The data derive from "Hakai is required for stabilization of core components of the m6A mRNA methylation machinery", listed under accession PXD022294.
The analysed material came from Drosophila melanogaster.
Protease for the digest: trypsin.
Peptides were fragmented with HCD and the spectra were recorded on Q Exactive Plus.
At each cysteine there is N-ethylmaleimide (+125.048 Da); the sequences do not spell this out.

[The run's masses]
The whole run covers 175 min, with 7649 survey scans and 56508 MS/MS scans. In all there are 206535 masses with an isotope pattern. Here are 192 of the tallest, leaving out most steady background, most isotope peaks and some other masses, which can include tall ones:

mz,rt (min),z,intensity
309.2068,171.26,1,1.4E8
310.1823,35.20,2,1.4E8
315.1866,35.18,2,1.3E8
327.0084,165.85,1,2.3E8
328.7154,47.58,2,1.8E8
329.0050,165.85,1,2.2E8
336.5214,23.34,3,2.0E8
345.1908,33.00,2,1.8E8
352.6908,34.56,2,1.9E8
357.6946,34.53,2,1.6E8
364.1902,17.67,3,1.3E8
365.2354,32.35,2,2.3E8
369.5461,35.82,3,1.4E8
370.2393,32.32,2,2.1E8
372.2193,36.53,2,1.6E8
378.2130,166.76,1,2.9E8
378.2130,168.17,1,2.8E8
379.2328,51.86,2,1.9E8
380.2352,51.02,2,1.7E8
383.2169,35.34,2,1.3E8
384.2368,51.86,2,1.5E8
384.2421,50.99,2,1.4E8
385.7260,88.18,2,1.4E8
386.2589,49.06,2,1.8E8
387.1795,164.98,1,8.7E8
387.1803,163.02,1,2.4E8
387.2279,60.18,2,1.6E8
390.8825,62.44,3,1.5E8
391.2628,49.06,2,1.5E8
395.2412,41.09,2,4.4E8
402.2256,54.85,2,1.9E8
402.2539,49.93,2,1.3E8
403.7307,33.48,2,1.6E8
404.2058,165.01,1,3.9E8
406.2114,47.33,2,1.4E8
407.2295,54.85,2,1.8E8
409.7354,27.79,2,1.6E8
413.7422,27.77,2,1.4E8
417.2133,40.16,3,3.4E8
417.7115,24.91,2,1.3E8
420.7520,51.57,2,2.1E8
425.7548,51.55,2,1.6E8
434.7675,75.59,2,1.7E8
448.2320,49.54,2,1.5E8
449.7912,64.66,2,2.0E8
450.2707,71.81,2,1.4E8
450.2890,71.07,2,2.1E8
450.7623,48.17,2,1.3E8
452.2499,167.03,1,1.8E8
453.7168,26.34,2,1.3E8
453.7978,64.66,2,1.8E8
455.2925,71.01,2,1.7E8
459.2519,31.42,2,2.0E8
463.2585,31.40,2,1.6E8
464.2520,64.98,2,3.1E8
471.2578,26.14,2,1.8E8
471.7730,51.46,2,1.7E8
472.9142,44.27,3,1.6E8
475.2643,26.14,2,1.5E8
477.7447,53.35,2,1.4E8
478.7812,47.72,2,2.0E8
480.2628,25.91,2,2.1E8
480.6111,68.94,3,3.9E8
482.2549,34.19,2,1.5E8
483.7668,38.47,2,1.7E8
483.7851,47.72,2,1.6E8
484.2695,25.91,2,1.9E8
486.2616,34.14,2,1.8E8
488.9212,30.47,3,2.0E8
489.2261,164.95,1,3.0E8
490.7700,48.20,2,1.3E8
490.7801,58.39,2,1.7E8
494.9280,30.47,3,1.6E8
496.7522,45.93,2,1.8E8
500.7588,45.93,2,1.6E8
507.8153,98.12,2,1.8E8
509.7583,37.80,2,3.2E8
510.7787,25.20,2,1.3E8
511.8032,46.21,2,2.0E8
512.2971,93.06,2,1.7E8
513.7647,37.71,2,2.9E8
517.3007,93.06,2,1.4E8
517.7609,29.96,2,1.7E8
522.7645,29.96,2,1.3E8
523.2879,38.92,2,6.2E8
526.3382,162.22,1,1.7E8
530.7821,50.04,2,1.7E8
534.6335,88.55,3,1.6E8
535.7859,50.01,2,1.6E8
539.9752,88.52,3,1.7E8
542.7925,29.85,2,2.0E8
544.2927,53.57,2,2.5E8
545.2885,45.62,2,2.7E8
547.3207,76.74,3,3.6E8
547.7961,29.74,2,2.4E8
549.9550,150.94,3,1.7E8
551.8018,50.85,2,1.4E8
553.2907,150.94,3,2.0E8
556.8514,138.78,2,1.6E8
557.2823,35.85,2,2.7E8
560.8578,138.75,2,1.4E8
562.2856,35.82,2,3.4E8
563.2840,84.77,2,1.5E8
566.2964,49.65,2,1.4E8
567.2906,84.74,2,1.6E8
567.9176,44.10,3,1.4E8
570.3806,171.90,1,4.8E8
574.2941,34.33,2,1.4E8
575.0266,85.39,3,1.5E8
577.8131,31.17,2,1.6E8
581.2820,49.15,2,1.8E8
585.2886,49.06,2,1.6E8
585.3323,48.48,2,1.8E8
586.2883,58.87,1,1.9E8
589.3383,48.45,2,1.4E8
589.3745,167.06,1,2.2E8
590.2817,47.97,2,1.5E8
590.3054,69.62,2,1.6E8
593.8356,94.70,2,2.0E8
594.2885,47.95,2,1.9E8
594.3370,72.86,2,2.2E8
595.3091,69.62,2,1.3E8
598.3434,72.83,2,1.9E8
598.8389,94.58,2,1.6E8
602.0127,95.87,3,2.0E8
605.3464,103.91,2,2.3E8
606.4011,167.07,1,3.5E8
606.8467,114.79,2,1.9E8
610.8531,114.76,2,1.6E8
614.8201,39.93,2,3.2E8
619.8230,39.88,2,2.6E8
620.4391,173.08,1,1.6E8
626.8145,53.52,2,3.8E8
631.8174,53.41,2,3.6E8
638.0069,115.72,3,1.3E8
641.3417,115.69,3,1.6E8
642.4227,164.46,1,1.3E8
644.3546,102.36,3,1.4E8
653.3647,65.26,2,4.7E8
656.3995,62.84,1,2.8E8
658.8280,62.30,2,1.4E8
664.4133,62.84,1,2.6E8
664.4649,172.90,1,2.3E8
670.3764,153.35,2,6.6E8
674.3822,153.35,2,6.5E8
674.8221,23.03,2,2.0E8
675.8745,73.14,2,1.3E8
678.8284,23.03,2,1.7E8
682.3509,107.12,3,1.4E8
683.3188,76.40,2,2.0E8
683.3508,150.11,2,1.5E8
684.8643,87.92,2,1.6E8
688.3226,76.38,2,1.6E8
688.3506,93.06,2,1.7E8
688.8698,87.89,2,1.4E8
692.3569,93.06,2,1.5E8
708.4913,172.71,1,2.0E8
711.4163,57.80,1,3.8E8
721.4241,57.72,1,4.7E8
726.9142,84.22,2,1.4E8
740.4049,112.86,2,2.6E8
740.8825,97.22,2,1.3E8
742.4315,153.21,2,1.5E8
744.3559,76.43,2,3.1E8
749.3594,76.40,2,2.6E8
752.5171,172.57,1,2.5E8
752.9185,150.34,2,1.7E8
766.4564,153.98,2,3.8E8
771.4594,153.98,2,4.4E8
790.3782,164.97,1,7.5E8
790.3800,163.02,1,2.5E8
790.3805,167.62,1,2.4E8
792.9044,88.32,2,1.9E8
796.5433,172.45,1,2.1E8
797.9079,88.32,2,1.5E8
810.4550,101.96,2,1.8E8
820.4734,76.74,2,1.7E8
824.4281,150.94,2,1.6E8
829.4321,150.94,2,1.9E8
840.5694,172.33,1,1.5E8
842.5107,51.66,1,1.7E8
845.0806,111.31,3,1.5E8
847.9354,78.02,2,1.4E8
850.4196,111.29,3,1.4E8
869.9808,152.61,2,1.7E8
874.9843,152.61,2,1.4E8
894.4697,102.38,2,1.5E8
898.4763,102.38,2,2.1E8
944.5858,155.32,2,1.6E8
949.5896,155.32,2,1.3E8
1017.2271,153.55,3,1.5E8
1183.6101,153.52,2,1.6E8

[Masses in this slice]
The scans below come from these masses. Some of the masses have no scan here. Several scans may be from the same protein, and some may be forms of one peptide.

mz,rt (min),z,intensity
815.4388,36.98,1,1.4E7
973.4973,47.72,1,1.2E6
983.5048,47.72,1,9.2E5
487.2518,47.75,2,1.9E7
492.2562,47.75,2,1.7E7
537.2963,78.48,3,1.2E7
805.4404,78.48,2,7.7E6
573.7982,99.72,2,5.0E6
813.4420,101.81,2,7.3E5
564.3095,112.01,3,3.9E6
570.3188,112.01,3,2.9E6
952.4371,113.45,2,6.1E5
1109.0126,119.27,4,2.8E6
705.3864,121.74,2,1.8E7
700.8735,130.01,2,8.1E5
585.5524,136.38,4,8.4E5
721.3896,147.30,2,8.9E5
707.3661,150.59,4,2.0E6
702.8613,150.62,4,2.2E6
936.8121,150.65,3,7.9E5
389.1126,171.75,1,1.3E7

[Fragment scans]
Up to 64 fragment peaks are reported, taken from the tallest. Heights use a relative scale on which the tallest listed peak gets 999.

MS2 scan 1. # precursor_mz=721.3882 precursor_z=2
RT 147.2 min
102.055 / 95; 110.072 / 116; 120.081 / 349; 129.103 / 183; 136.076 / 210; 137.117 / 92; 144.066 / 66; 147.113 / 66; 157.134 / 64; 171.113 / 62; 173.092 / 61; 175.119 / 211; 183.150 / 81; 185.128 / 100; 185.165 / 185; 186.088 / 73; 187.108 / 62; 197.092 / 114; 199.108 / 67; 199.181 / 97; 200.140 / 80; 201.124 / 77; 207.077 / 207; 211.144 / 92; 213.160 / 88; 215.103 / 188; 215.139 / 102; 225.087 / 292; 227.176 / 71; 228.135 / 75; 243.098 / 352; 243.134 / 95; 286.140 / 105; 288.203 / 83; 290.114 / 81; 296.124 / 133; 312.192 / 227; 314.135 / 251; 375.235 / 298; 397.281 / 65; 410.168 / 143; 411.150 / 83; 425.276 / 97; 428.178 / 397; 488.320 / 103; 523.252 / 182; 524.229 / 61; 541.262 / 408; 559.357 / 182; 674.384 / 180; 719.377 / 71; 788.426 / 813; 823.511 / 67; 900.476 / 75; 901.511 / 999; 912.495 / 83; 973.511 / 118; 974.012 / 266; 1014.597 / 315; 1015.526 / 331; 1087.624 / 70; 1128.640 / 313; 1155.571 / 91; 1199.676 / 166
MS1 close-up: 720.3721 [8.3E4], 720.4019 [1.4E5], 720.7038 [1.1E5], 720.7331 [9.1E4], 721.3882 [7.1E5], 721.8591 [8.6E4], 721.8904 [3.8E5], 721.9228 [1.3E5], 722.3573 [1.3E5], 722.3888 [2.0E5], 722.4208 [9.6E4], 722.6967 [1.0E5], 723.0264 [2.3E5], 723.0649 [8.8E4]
Labelled peaks:
175.12,y1 +R
288.20,y2 +I
375.24,y3 +S
488.32,y4 +L
559.36,y5 +A
674.38,y6 +D
788.43,y7 +N
901.51,y8 +L
1014.60,y9 +L
1128.64,y10 +N
1199.68,y11 +A
243.10,b2 +(ac)-EA
314.14,b3 +A
428.18,b4 +N
541.26,b5 +L
225.09,b2-H2O
296.12,b3-H2O
410.17,b4-H2O
411.15,b4-NH3
523.25,b5-H2O
144.07,a1
215.10,a2
286.14,a3
157.13,int. AL-CO
185.13,int. AL
186.09,int. AN
199.18,int. LL-CO
200.14,int. NL-CO
201.12,int. LS
227.18,int. LL
228.14,int. NL
102.06,Imm-E
Candidates: {"(ac)-EAANLLNDALSIR": 0.50}
From: Kinesin light chain (Klc, P46824), if the peptide is right

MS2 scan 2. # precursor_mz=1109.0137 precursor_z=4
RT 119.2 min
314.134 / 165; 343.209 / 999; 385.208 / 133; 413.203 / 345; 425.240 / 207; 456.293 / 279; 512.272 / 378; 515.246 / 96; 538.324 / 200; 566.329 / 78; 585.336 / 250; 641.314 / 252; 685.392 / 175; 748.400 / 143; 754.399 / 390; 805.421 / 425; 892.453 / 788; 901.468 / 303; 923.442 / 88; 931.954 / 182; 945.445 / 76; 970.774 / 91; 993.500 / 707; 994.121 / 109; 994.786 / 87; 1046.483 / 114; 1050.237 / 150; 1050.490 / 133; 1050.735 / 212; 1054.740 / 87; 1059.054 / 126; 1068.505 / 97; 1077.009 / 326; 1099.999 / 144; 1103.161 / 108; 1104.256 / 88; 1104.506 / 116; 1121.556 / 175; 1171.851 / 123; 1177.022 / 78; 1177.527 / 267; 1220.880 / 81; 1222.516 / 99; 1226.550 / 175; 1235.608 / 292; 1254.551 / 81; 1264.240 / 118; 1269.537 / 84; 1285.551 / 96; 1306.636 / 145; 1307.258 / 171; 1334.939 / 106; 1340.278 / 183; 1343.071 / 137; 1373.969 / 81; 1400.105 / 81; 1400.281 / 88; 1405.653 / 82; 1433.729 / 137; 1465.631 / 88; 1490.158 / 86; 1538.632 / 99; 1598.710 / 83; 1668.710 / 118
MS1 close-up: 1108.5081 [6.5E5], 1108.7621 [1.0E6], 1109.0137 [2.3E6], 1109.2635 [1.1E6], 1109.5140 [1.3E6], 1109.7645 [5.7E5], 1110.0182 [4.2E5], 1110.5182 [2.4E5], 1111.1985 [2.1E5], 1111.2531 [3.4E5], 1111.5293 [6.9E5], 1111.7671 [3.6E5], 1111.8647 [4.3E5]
Labelled peaks:
343.21,y3 +PAR
456.29,y4 +I
585.34,y5 +E
748.40,y6 +Y
805.42,y7 +G
892.45,y8 +S
993.50,y9 +T
1121.56,y10 +Q
1235.61,y11 +N
1306.64,y12 +A
931.95,y17^2
1177.53,y31^3
1226.55,y32^3 +F
1264.24,y33^3 +L
1307.26,y34^3 +E
1340.28,y35^3 +V
1405.65,y37^3 +PV
314.13,b3 +TDP
413.20,b4 +V
512.27,b5 +V
641.31,b6 +E
754.40,b7 +L
901.47,b8 +F
1598.71,b28^2
923.44,y17-NH3^2
385.21,a4
1104.26,precursor-NH3^4
425.24,int. PVVE
538.32,int. PVVEL
685.39,int. PVVELF
1104.51,precursor-NH3^4 13C
Candidates: {"TDPVVELFPDEENEDRHNM(ox)SPTPPSQFANQTSGYEIPAR as its M+2 isotope": 0.70, "TDPVVELFPDEENEDRHN(deam)M(ox)SPTPPSQFANQTSGYEIPAR as its M+1 isotope": 0.10, "TDPVVELFPDEEN(deam)EDRHNM(ox)SPTPPSQFANQTSGYEIPAR as its M+1 isotope": 0.10}
A deamidated peptide is hard to tell from a heavier isotope of the unmodified one.
From: Kinesin light chain (Klc, P46824)

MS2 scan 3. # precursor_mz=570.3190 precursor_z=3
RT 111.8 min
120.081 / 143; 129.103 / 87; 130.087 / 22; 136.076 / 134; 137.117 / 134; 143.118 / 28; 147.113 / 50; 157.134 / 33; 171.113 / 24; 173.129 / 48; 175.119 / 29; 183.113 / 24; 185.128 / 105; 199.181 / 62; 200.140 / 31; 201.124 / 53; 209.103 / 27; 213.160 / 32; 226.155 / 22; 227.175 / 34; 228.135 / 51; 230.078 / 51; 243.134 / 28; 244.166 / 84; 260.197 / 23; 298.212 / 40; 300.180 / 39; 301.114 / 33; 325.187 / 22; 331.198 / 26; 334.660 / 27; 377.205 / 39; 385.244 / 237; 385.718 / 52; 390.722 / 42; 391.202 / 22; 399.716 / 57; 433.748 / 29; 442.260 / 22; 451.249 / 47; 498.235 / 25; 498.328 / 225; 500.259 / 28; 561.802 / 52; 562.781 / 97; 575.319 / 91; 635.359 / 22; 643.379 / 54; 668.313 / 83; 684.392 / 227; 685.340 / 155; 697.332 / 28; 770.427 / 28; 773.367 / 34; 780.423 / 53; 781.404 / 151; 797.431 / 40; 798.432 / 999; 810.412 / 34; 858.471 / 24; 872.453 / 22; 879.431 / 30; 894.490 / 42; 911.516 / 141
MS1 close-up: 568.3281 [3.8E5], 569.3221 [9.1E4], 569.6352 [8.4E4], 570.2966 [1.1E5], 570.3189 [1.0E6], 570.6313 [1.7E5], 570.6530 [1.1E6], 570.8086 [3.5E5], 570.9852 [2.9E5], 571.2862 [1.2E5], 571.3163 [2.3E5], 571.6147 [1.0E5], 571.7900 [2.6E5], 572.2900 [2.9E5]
Labelled peaks:
185.13,y1 +R(+10)
298.21,y2 +I
385.24,y3 +S
498.33,y4 +L
684.39,y6 +DA
300.18,b2 +YK(+8)
500.26,b4 +EA
685.34,b6 +AN
798.43,b7 +L
399.72,b7^2
911.52,b8 +L
668.31,b6-NH3
334.66,b6-NH3^2
781.40,b7-NH3
391.20,b7-NH3^2
894.49,b8-NH3
770.43,a7
173.13,int. LS-CO
183.11,int. LS-H2O
199.18,int. LL-CO
200.14,int. NL-CO
201.12,int. LS
227.18,int. LL
228.14,int. NL
230.08,int. ND
301.11,int. NDA
136.08,Imm-Y
Candidates: {"YK(+8)EAANLLNDALSIR(+10)": 0.99}
From: Kinesin light chain (Klc, P46824)

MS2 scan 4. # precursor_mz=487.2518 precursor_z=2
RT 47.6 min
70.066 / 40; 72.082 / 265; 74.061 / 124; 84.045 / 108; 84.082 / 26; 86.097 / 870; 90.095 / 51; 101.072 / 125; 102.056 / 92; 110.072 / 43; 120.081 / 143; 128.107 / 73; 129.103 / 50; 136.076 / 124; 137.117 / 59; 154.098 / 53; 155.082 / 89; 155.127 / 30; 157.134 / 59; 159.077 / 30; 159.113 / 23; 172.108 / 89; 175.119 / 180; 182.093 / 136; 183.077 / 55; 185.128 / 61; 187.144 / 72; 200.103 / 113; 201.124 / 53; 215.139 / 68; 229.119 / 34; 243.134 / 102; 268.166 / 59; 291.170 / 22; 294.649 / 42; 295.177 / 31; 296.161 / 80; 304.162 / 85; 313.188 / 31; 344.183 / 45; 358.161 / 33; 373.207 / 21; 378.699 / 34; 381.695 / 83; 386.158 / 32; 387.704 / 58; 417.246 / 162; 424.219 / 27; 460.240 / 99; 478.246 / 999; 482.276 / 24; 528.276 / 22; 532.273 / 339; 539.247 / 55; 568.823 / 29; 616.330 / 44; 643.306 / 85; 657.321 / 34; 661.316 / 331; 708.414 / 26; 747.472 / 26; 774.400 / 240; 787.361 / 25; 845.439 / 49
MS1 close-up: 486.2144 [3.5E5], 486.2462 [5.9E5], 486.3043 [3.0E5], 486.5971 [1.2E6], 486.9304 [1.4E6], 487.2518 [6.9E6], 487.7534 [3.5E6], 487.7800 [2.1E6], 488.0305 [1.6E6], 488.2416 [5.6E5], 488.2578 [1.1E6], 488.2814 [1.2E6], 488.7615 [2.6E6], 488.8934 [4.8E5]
Labelled peaks:
175.12,y1 +R
304.16,y2 +E
417.25,y3 +L
532.27,y4 +D
661.32,y5 +E
774.40,y6 +L
387.70,y6^2
845.44,y7 +A
200.10,b2 +QA
313.19,b3 +L
643.31,y5-H2O
378.70,y6-H2O^2
182.09,b2-H2O
183.08,b2-NH3
295.18,b3-H2O
296.16,b3-NH3
424.22,b4-H2O
539.25,b5-H2O
101.07,a1
172.11,a2
478.25,precursor-H2O^2
157.13,int. AL-CO
185.13,int. AL
201.12,int. DL-CO
215.14,int. LE-CO
229.12,int. DL
243.13,int. LE
358.16,int. LED
84.05,Imm-E-H2O
86.10,Imm-L/I
102.06,Imm-E
Candidates: {"QALEDLER": 0.99}
From: Kinesin light chain (Klc, P46824)

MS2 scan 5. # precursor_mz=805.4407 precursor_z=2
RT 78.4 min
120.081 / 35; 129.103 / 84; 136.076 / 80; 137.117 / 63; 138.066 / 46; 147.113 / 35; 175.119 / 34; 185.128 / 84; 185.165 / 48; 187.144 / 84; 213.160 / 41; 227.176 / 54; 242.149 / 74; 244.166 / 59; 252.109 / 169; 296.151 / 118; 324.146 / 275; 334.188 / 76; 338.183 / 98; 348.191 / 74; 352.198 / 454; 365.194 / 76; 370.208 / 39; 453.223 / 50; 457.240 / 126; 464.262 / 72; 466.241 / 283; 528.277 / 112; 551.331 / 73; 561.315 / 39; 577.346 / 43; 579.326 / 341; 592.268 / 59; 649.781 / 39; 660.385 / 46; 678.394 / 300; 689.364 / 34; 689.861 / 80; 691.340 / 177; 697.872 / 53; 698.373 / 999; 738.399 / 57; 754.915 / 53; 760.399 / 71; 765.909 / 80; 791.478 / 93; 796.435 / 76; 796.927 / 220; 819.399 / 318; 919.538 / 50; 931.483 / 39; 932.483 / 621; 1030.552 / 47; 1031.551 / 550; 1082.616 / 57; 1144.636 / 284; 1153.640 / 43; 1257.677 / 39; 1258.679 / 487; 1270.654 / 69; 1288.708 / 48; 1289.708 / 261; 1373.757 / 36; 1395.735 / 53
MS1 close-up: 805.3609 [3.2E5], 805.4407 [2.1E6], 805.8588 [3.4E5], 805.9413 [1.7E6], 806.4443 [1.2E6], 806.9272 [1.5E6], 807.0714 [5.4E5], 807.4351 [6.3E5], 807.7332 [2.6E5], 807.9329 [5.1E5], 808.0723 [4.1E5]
Labelled peaks:
185.13,y1 +R(+10)
242.15,y2 +G
370.21,y3 +Q
457.24,y4 +S
528.28,y5 +A
691.34,y6 +Y
819.40,y7 +Q
932.48,y8 +I
1031.55,y9 +V
1144.64,y10 +L
1258.68,y11 +N
1395.74,y12 +H
698.37,y12^2
754.92,y13^2 +L
352.20,b3 +TLH
466.24,b4 +N
579.33,b5 +L
678.39,b6 +V
791.48,b7 +I
919.54,b8 +Q
1153.64,b10 +YA
689.36,y12-H2O^2
689.86,y12-NH3^2
334.19,b3-H2O
561.32,b5-H2O
660.39,b6-H2O
187.14,a2
551.33,a5
796.44,precursor-H2O^2
796.93,precursor-NH3^2
185.17,int. LV-CO
213.16,int. LV
252.11,int. HN
365.19,int. LHN
464.26,int. HNLV
136.08,Imm-Y
Candidates: {"TLHNLVIQYASQGR(+10)": 0.99}
From: Kinesin light chain (Klc, P46824)

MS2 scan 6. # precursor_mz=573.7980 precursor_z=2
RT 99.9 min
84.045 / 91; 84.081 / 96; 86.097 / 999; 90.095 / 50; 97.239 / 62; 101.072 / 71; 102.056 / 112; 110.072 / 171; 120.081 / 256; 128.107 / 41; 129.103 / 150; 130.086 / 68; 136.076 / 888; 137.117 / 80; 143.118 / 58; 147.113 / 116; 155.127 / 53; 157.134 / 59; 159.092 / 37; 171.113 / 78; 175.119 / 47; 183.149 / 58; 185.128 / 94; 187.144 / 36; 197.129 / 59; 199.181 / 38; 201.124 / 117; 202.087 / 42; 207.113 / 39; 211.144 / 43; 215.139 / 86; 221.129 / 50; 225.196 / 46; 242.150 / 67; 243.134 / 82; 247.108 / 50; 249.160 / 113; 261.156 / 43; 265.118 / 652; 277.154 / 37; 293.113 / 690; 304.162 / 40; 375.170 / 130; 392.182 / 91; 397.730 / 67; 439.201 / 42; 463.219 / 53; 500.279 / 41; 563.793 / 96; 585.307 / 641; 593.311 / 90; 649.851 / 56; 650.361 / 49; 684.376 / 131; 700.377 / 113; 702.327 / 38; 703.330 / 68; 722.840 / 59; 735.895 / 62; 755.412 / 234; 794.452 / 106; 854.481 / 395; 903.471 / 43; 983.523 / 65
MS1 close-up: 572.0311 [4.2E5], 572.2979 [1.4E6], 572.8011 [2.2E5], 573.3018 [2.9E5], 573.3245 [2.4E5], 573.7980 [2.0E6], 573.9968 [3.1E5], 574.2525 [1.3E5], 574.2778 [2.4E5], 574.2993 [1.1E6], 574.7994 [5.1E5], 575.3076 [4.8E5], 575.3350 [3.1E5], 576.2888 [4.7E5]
Labelled peaks:
147.11,y1 +K
375.17,y2 +C
585.31,y4 +PL
684.38,y5 +V
755.41,y6 +A
854.48,y7 +V
983.52,y8 +E
293.11,b2 +YE
392.18,b3 +V
463.22,b4 +A
129.10,y1-H2O
130.09,y1-NH3
265.12,a2
143.12,int. VA-CO
171.11,int. VA
183.15,int. PL-CO
197.13,int. VP
211.14,int. PL
439.20,int. PLC
84.05,Imm-E-H2O
84.08,Imm-K-NH3
86.10,Imm-L/I
102.06,Imm-E
136.08,Imm-Y
Candidates: {"YEVAVPLCK": 0.99}
From: Kinesin light chain (Klc, P46824)

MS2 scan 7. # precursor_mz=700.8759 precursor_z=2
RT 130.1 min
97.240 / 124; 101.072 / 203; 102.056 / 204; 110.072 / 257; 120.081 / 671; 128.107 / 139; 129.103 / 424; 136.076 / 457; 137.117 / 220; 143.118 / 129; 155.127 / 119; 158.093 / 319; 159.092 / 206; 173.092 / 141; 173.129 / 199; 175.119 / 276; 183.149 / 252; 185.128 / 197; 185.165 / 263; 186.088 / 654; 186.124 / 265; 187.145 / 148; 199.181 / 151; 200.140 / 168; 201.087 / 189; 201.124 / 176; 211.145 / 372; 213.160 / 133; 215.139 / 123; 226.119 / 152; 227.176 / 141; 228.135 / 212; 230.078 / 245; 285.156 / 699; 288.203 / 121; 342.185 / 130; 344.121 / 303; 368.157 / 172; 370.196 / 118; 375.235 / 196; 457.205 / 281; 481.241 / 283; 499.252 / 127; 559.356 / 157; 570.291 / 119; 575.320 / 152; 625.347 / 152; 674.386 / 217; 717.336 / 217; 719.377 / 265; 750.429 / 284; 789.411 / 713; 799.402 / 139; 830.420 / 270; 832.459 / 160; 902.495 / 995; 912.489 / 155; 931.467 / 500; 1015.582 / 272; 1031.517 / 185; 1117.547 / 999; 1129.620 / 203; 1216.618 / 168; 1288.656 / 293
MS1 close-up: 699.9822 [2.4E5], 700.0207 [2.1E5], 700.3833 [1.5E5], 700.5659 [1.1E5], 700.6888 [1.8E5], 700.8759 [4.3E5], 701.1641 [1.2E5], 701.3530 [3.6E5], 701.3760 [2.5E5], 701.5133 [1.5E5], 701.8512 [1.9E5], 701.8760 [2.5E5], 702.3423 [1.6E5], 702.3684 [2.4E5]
Labelled peaks:
175.12,y1 +R
288.20,y2 +I
375.24,y3 +S
559.36,y5 +AL
674.39,y6 +D
789.41,y7 +N(deam)
902.50,y8 +L
1015.58,y9 +L
1129.62,y10 +N
201.09,b2 +EA
499.25,b5 +ANL
158.09,y1-NH3
368.16,b4-H2O
481.24,b5-H2O
102.06,a1
173.09,a2
Candidates: {"EAANLLN(deam)DALSIR": 0.99}
From: Kinesin light chain (Klc, P46824)

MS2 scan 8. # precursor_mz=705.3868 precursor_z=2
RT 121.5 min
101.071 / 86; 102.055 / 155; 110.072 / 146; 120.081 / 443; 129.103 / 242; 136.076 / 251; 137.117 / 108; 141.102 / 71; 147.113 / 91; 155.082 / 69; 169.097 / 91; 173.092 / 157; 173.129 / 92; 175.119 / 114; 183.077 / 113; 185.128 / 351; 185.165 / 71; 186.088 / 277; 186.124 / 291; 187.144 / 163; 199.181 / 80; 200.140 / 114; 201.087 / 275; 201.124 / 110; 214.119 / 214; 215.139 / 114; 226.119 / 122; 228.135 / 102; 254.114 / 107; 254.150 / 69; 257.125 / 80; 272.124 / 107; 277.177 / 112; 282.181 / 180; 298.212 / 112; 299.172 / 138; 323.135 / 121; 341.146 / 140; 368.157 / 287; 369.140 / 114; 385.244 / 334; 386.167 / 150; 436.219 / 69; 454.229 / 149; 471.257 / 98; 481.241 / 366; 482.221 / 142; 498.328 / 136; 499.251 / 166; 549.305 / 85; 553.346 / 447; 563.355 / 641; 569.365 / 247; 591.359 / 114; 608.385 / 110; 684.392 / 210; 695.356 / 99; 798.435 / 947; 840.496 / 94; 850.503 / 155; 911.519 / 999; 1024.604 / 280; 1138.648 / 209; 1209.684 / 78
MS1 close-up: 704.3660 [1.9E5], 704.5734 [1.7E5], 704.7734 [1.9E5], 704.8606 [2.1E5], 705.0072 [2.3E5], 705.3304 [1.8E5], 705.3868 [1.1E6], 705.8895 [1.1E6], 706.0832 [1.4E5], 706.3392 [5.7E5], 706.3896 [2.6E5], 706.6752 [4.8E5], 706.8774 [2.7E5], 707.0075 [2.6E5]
Compared with scan 7, this peptide measures about 9.02 Da heavier. The peaks in common include scan 7's b2 and b5. Moved by the same mass: that scan's y7 to 798.44, y8 to 911.52, y9 to 1024.60, y10 to 1138.65.
Labelled peaks:
185.13,y1 +R(+10)
298.21,y2 +I
385.24,y3 +S
498.33,y4 +L
569.37,y5 +A
684.39,y6 +D
798.44,y7 +N
911.52,y8 +L
1024.60,y9 +L
1138.65,y10 +N
1209.68,y11 +A
201.09,b2 +EA
272.12,b3 +A
386.17,b4 +N
499.25,b5 +L
183.08,b2-H2O
254.11,b3-H2O
368.16,b4-H2O
369.14,b4-NH3
481.24,b5-H2O
482.22,b5-NH3
102.06,a1
173.09,a2
471.26,a5
173.13,int. LS-CO
186.09,int. AN
200.14,int. NL-CO
201.12,int. LS
228.14,int. NL
257.13,int. AAN
299.17,int. ANL
Candidates: {"EAANLLNDALSIR(+10)": 0.99}
From: Kinesin light chain (Klc, P46824)

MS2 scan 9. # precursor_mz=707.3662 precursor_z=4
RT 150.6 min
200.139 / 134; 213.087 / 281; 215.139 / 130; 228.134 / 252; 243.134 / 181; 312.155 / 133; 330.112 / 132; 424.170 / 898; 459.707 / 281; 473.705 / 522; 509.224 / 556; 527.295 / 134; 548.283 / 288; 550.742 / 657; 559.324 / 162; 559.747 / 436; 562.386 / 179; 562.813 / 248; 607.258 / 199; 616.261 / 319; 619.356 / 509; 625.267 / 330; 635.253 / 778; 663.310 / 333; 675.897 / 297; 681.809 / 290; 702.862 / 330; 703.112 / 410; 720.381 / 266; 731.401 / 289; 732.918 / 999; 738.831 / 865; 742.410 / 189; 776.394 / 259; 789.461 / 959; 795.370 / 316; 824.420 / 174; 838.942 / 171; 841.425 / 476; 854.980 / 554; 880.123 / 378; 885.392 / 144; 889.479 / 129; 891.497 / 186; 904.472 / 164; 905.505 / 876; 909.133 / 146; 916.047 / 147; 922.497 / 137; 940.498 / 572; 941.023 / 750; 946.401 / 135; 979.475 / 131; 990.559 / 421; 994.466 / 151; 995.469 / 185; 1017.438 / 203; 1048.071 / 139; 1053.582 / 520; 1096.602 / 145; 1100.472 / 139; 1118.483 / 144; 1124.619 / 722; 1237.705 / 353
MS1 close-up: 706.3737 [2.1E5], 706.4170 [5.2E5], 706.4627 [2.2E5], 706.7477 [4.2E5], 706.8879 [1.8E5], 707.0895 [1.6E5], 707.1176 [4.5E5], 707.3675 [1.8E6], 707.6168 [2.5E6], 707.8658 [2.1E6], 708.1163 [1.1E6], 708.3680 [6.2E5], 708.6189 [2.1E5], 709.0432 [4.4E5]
Labelled peaks:
841.43,y6
940.50,y7 +V
1053.58,y8 +L
527.30,y8^2
1124.62,y9 +A
562.81,y9^2
1237.71,y10 +L
619.36,y10^2
675.90,y11^2 +I
732.92,y12^2 +N
789.46,y13^2 +L
854.98,y14^2 +M
905.51,y15^2 +T
941.02,y16^2 +A
990.56,y17^2 +V
1048.07,y18^2 +D
1096.60,y19^2 +P
731.40,y19^3
880.12,y23^3
909.13,y24^3 +S
635.25,b6
424.17,b8^2 +PD
946.40,b9 +V
473.71,b9^2
1017.44,b10 +A
509.22,b10^2
1118.48,b11 +T
559.75,b11^2
625.27,b12^2 +M
681.81,b13^2 +L
738.83,b14^2 +N
795.37,b15^2 +I
1100.47,b11-H2O
550.74,b11-H2O^2
616.26,b12-H2O^2
607.26,a6
702.86,precursor-H2O^4
703.11,precursor-NH3^4
200.14,int. LN-CO
213.09,int. PD
228.13,int. LN
312.16,int. PDV
Candidates: {"TSGHDHPDVATMLNILALVYR(+10)DQNK(+8)": 0.99}
From: Kinesin light chain (Klc, P46824)

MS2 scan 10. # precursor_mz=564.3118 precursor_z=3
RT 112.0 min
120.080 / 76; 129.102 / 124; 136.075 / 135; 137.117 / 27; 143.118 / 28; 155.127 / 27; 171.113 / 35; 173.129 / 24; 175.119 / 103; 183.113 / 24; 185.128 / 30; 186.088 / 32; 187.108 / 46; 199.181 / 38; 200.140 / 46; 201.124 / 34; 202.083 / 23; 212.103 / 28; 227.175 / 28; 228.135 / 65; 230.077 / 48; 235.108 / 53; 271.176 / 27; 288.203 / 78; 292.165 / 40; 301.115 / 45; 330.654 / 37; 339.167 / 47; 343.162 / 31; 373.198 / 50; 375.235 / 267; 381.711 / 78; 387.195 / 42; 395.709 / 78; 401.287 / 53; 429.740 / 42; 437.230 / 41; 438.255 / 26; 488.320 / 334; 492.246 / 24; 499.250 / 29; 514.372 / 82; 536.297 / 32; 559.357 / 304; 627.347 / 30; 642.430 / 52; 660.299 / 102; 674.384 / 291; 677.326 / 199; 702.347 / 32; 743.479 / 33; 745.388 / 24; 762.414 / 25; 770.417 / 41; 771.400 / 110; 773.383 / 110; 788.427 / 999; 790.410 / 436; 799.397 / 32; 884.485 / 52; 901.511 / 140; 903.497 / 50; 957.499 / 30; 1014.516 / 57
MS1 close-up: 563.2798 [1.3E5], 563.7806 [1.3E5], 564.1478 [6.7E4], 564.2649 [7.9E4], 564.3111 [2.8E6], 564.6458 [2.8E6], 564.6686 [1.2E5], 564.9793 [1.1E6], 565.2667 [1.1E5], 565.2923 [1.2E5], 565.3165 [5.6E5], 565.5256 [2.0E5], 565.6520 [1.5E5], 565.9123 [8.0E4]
Compared with scan 7, the neutral mass is about 290.18 Da heavier. Shared peaks include that scan's y1, y2, y3, y5 and y6.
Labelled peaks:
175.12,y1 +R
288.20,y2 +I
375.24,y3 +S
488.32,y4 +L
559.36,y5 +A
674.38,y6 +D
788.43,y7 +N
901.51,y8 +L
292.17,b2 +YK
492.25,b4 +EA
677.33,b6 +AN
339.17,b6^2
790.41,b7 +L
395.71,b7^2
903.50,b8 +L
271.18,y2-NH3
770.42,y7-H2O
771.40,y7-NH3
884.49,y8-NH3
627.35,y12-NH3^2
660.30,b6-NH3
330.65,b6-NH3^2
773.38,b7-NH3
387.20,b7-NH3^2
762.41,a7
173.13,int. LS-CO
183.11,int. LS-H2O
185.13,int. AL
186.09,int. AN
199.18,int. LL-CO
200.14,int. NL-CO
201.12,int. LS
202.08,int. ND-CO
227.18,int. LL
228.14,int. NL
230.08,int. ND
301.12,int. NDA
343.16,int. LND
136.08,Imm-Y
Candidates: {"YKEAANLLNDALSIR": 0.98}
From: Kinesin light chain (Klc, P46824)

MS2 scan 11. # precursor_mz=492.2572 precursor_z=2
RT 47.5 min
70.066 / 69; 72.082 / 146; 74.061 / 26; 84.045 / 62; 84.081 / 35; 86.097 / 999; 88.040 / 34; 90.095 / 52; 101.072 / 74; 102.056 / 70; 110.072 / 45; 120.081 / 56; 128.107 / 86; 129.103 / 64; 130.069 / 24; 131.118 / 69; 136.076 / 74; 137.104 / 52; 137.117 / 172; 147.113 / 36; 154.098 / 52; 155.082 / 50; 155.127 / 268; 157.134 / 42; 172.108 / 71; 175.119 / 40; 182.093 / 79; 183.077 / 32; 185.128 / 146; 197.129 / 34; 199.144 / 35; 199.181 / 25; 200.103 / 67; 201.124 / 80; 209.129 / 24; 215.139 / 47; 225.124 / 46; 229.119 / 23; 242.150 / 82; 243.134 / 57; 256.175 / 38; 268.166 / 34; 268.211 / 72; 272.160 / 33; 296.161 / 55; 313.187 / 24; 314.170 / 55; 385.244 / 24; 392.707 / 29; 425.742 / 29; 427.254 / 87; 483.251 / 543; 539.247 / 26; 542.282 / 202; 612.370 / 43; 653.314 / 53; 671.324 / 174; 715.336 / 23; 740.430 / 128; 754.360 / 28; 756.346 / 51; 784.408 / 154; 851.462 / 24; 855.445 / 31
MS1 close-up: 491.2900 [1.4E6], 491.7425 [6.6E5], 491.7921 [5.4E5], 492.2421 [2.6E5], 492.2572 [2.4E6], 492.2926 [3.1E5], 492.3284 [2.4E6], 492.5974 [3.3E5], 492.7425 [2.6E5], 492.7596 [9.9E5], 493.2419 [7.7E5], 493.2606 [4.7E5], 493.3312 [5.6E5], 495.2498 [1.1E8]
Relative to scan 4, this peptide measures about 10.01 Da heavier. Shared peaks include scan 4's b2 and b3. Moved by the same mass: that scan's y1 to 185.13, y2 to 314.17, y3 to 427.25, y4 to 542.28, y5 to 671.32.
Labelled peaks:
185.13,y1 +R(+10)
314.17,y2 +E
427.25,y3 +L
542.28,y4 +D
671.32,y5 +E
784.41,y6 +L
392.71,y6^2
855.45,y7 +A
200.10,b2 +QA
313.19,b3 +L
182.09,b2-H2O
183.08,b2-NH3
296.16,b3-NH3
539.25,b5-H2O
653.31,b6-NH3
101.07,a1
172.11,a2
483.25,precursor-H2O^2
201.12,int. DL-CO
215.14,int. LE-CO
225.12,int. LE-H2O
229.12,int. DL
243.13,int. LE
84.05,Imm-E-H2O
86.10,Imm-L/I
88.04,Imm-D
102.06,Imm-E
Candidates: {"QALEDLER(+10)": 0.99}
From: Kinesin light chain (Klc, P46824)

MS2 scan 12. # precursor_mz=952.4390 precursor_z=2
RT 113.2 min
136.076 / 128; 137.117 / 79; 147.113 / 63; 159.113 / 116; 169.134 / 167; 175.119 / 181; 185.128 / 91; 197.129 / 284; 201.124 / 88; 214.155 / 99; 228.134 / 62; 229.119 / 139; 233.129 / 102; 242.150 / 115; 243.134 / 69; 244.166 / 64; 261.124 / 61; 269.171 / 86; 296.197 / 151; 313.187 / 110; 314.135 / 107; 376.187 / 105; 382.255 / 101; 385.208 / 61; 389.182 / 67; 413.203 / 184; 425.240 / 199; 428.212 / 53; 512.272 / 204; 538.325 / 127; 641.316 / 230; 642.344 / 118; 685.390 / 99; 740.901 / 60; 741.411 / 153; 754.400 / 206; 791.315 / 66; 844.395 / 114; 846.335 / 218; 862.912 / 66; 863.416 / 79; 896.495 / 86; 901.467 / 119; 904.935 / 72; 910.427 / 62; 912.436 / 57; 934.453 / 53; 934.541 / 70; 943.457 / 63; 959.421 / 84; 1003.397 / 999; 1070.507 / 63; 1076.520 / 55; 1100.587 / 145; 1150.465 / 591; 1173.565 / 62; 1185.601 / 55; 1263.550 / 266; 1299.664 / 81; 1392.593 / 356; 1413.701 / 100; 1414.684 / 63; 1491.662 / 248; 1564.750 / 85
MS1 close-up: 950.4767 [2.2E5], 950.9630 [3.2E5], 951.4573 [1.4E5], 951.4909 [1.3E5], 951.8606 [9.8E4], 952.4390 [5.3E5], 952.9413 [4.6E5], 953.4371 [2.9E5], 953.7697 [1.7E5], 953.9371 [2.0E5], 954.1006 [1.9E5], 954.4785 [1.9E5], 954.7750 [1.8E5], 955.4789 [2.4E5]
Labelled peaks:
175.12,y1 +R
791.32,y6
1003.40,y8 +PD
1150.47,y9 +F
1263.55,y10 +L
1392.59,y11 +E
1491.66,y12 +V
844.40,y14^2 +PV
314.14,b3 +TDP
413.20,b4 +V
512.27,b5 +V
641.32,b6 +E
754.40,b7 +L
901.47,b8 +F
385.21,a4
169.13,int. PV-CO
197.13,int. PV
201.12,int. VE-CO
229.12,int. VE
243.13,int. EL
296.20,int. PVV
425.24,int. PVVE
538.33,int. PVVEL
685.39,int. PVVELF
Candidates: {"TDPVVELFPDEENEDR": 0.99}
From: Kinesin light chain (Klc, P46824)

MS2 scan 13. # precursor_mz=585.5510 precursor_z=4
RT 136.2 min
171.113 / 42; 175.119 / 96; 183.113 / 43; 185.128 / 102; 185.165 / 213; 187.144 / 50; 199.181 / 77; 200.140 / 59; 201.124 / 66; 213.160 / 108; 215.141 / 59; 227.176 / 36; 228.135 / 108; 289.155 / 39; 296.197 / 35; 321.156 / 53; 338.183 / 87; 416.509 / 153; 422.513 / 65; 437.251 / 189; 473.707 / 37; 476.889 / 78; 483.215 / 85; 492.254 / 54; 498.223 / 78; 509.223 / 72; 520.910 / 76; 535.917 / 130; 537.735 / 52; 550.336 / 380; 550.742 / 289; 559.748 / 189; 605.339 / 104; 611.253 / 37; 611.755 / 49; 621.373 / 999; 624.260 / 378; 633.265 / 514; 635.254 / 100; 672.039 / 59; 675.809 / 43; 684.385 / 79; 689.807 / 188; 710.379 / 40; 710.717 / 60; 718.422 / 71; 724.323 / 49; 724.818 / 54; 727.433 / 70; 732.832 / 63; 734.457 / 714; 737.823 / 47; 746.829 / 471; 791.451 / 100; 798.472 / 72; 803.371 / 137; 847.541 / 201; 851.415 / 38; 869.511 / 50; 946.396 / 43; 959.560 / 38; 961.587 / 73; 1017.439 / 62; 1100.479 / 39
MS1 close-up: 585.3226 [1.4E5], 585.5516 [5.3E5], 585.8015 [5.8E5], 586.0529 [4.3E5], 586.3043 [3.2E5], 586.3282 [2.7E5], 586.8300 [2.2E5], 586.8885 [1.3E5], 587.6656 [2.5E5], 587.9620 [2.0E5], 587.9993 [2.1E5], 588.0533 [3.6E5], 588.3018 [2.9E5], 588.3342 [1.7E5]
Compared with scan 9, this peptide measures about 487.26 Da lighter. The peaks in common include that scan's b6, b9, b9^2, b10, b10^2 and b11^2.
Labelled peaks:
175.12,y1 +R
338.18,y2 +Y
437.25,y3 +V
550.34,y4 +L
621.37,y5 +A
734.46,y6 +L
847.54,y7 +I
961.59,y8 +N
635.25,b6
946.40,b9 +PDV
473.71,b9^2
1017.44,b10 +A
509.22,b10^2
559.75,b11^2 +T
633.27,b12^2 +M(ox)
422.51,b12^3
689.81,b13^2 +L
746.83,b14^2 +N
498.22,b14^3
803.37,b15^2 +I
535.92,b15^3
321.16,y2-NH3
1100.48,b11-H2O
550.74,b11-H2O^2
624.26,b12-H2O^2
737.82,b14-H2O^2
171.11,int. VA
185.13,int. LA
185.17,int. LV-CO
199.18,int. IL-CO
200.14,int. LN-CO
213.16,int. LV
227.18,int. IL
228.14,int. LN
Candidates: {"TSGHDHPDVATM(ox)LNILALVYR": 0.99}
From: Kinesin light chain (Klc, P46824)

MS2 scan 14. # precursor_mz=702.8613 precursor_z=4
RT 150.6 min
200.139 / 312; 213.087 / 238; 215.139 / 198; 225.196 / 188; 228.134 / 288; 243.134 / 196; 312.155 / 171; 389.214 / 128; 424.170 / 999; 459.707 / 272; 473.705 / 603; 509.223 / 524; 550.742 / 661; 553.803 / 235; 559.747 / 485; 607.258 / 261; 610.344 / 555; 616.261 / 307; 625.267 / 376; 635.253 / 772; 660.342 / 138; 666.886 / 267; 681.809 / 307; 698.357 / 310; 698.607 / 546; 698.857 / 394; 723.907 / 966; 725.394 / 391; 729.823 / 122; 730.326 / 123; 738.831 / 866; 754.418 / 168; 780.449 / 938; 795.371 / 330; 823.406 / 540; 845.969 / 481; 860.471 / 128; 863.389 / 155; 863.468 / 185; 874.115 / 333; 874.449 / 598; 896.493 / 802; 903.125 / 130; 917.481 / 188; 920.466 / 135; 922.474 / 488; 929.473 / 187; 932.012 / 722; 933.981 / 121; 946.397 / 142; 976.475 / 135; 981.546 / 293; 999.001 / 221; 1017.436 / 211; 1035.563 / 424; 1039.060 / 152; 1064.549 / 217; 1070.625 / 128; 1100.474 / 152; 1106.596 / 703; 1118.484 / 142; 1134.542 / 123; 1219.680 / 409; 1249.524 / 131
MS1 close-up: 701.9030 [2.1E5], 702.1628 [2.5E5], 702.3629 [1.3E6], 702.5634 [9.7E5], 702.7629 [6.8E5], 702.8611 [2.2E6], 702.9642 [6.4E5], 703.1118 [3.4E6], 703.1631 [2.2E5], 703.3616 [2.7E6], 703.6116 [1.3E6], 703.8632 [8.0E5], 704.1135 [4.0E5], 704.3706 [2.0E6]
Compared with scan 9, the neutral mass is about 18.02 Da lighter. The peaks in common include scan 9's b10, b10^2, b11, b11^2, b12^2, b13^2, b14^2 and b15^2. Moved by the same mass, divided by the ion's charge: that scan's y6 to 823.41, y7 to 922.47, y8 to 1035.56, y9 to 1106.60, y9^2 to 553.80.
Labelled peaks:
389.21,y3 +QNK
660.34,y5 +RD
823.41,y6 +Y
922.47,y7 +V
1035.56,y8 +L
1106.60,y9 +A
553.80,y9^2
1219.68,y10 +L
610.34,y10^2
666.89,y11^2 +I
723.91,y12^2 +N
780.45,y13^2 +L
845.97,y14^2 +M
896.49,y15^2 +T
932.01,y16^2 +A
981.55,y17^2 +V
1039.06,y18^2 +D
725.39,y19^3 +P
874.12,y23^3
903.13,y24^3 +S
635.25,b6
424.17,b8^2 +PD
946.40,b9 +V
473.71,b9^2
1017.44,b10 +A
509.22,b10^2
1118.48,b11 +T
559.75,b11^2
1249.52,b12 +M
625.27,b12^2
681.81,b13^2 +L
738.83,b14^2 +N
795.37,b15^2 +I
1100.47,b11-H2O
550.74,b11-H2O^2
616.26,b12-H2O^2
729.82,b14-H2O^2
607.26,a6
698.36,precursor-H2O^4
698.61,precursor-NH3^4
200.14,int. LN-CO
213.09,int. PD
228.13,int. LN
312.16,int. PDV
698.86,precursor-NH3^4 13C
730.33,b14-H2O^2 13C
874.45,y23^3 13C
Candidates: {"TSGHDHPDVATMLNILALVYRDQNK": 0.99}
From: Kinesin light chain (Klc, P46824)

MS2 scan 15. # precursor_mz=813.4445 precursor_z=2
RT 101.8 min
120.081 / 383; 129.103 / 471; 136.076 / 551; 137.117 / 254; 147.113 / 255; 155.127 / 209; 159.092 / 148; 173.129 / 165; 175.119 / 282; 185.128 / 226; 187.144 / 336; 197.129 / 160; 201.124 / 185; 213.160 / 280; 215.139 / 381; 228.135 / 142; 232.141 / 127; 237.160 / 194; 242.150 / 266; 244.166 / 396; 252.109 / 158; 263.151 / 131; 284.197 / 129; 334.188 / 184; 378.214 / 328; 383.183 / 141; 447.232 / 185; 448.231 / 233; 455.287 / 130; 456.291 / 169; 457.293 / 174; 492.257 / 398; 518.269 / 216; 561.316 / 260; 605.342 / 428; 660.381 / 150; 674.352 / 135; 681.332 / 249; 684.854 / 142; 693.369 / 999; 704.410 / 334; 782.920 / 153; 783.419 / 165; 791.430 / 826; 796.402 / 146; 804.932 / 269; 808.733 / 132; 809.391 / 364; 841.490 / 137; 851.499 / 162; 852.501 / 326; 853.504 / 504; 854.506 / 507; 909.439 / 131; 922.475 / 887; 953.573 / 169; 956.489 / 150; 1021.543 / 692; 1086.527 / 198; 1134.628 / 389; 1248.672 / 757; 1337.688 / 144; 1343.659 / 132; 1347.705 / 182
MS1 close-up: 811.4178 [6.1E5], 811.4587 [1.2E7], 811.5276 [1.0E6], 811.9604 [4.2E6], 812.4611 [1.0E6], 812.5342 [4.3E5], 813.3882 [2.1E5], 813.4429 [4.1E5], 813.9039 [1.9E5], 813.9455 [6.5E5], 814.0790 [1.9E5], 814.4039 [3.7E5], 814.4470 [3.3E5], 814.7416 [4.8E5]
Labelled peaks:
175.12,y1 +R
232.14,y2 +G
447.23,y4 +SQ
518.27,y5 +A
681.33,y6 +Y
809.39,y7 +Q
922.48,y8 +I
1021.54,y9 +V
1134.63,y10 +L
1248.67,y11 +N
693.37,y12^2 +H
378.21,b3 +(+26)-TLH
492.26,b4 +N
605.34,b5 +L
704.41,b6 +V
684.85,y12-NH3^2
213.16,a2
804.93,precursor-NH3^2
228.14,int. NL
242.15,int. IQ
252.11,int. HN
136.08,Imm-Y
Candidates: {"(+26)-TLHNLVIQYASQGR": 0.85}
From: Kinesin light chain (Klc, P46824)

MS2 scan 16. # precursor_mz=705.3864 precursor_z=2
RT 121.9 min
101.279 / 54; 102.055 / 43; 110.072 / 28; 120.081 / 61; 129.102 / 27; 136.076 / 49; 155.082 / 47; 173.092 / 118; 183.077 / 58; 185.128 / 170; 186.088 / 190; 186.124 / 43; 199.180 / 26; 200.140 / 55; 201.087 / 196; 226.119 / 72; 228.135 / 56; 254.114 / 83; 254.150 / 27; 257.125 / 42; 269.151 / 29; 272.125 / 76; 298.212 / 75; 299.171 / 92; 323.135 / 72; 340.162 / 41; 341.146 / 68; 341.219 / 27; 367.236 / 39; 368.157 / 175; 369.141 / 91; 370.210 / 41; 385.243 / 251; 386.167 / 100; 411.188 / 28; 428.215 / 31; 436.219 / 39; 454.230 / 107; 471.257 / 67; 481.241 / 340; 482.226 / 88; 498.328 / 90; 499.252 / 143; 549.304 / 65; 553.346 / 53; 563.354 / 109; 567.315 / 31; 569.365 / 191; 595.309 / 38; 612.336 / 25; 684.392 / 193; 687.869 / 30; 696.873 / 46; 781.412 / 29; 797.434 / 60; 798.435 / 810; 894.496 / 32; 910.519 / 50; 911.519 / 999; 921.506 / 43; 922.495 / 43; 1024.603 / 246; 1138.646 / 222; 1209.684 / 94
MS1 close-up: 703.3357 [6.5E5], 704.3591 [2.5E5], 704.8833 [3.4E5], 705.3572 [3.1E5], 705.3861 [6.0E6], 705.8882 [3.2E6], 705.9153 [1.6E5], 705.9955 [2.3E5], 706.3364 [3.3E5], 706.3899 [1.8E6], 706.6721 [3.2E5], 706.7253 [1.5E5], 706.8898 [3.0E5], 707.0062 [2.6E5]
Same precursor as scan 8 and at about the same time. Shared peaks include that scan's y4, y5, y6, y7, y8, y9, y10 and y11.
Labelled peaks:
185.13,y1 +R(+10)
298.21,y2 +I
385.24,y3 +S
498.33,y4 +L
569.37,y5 +A
684.39,y6 +D
798.44,y7 +N
911.52,y8 +L
1024.60,y9 +L
1138.65,y10 +N
1209.68,y11 +A
201.09,b2 +EA
272.13,b3 +A
386.17,b4 +N
499.25,b5 +L
612.34,b6 +L
367.24,y3-H2O
781.41,y7-NH3
894.50,y8-NH3
183.08,b2-H2O
254.11,b3-H2O
368.16,b4-H2O
369.14,b4-NH3
481.24,b5-H2O
482.23,b5-NH3
595.31,b6-NH3
102.06,a1
173.09,a2
471.26,a5
696.87,precursor-NH3^2
186.09,int. AN
200.14,int. NL-CO
228.14,int. NL
257.13,int. AAN
299.17,int. ANL
341.22,int. NLL
370.21,int. AANL
Candidates: {"EAANLLNDALSIR(+10)": 0.99}
From: Kinesin light chain (Klc, P46824)

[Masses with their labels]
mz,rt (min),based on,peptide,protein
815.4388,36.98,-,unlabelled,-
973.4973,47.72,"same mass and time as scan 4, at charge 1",QALEDLER,Klc
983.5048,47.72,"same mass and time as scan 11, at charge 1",QALEDLER(+10),Klc
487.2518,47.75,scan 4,QALEDLER,Klc
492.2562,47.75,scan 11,QALEDLER(+10),Klc
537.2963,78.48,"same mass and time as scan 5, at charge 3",TLHNLVIQYASQGR(+10),Klc
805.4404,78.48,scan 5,TLHNLVIQYASQGR(+10),Klc
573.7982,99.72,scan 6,YEVAVPLCK,Klc
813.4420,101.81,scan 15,(+26)-TLHNLVIQYASQGR,Klc
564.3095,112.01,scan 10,YKEAANLLNDALSIR,Klc
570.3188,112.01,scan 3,YK(+8)EAANLLNDALSIR(+10),Klc
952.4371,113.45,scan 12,TDPVVELFPDEENEDR,Klc
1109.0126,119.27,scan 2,TDPVVELFPDEENEDRHNM(ox)SPTPPSQFANQTSGYEIPAR as its M+2 isotope (uncertain),Klc
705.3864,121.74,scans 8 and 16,EAANLLNDALSIR(+10),Klc
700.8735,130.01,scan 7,EAANLLN(deam)DALSIR,Klc
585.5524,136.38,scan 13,TSGHDHPDVATM(ox)LNILALVYR,Klc
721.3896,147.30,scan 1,(ac)-EAANLLNDALSIR (uncertain),"Klc, if the peptide is right"
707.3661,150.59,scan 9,TSGHDHPDVATMLNILALVYR(+10)DQNK(+8),Klc
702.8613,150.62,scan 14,TSGHDHPDVATMLNILALVYRDQNK,Klc
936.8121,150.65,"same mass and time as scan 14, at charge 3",TSGHDHPDVATMLNILALVYRDQNK,Klc
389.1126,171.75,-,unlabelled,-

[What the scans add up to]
- Scans 2, 3, 4, 5, 6, 7, 8, 9, 10, 11, 12, 13, 14, 15 and 16: 9 peptides of Kinesin light chain (Klc, P46824). These scans cover residues 147-185 and 188-258 of its 508 residues. Scan 1 may belong here too.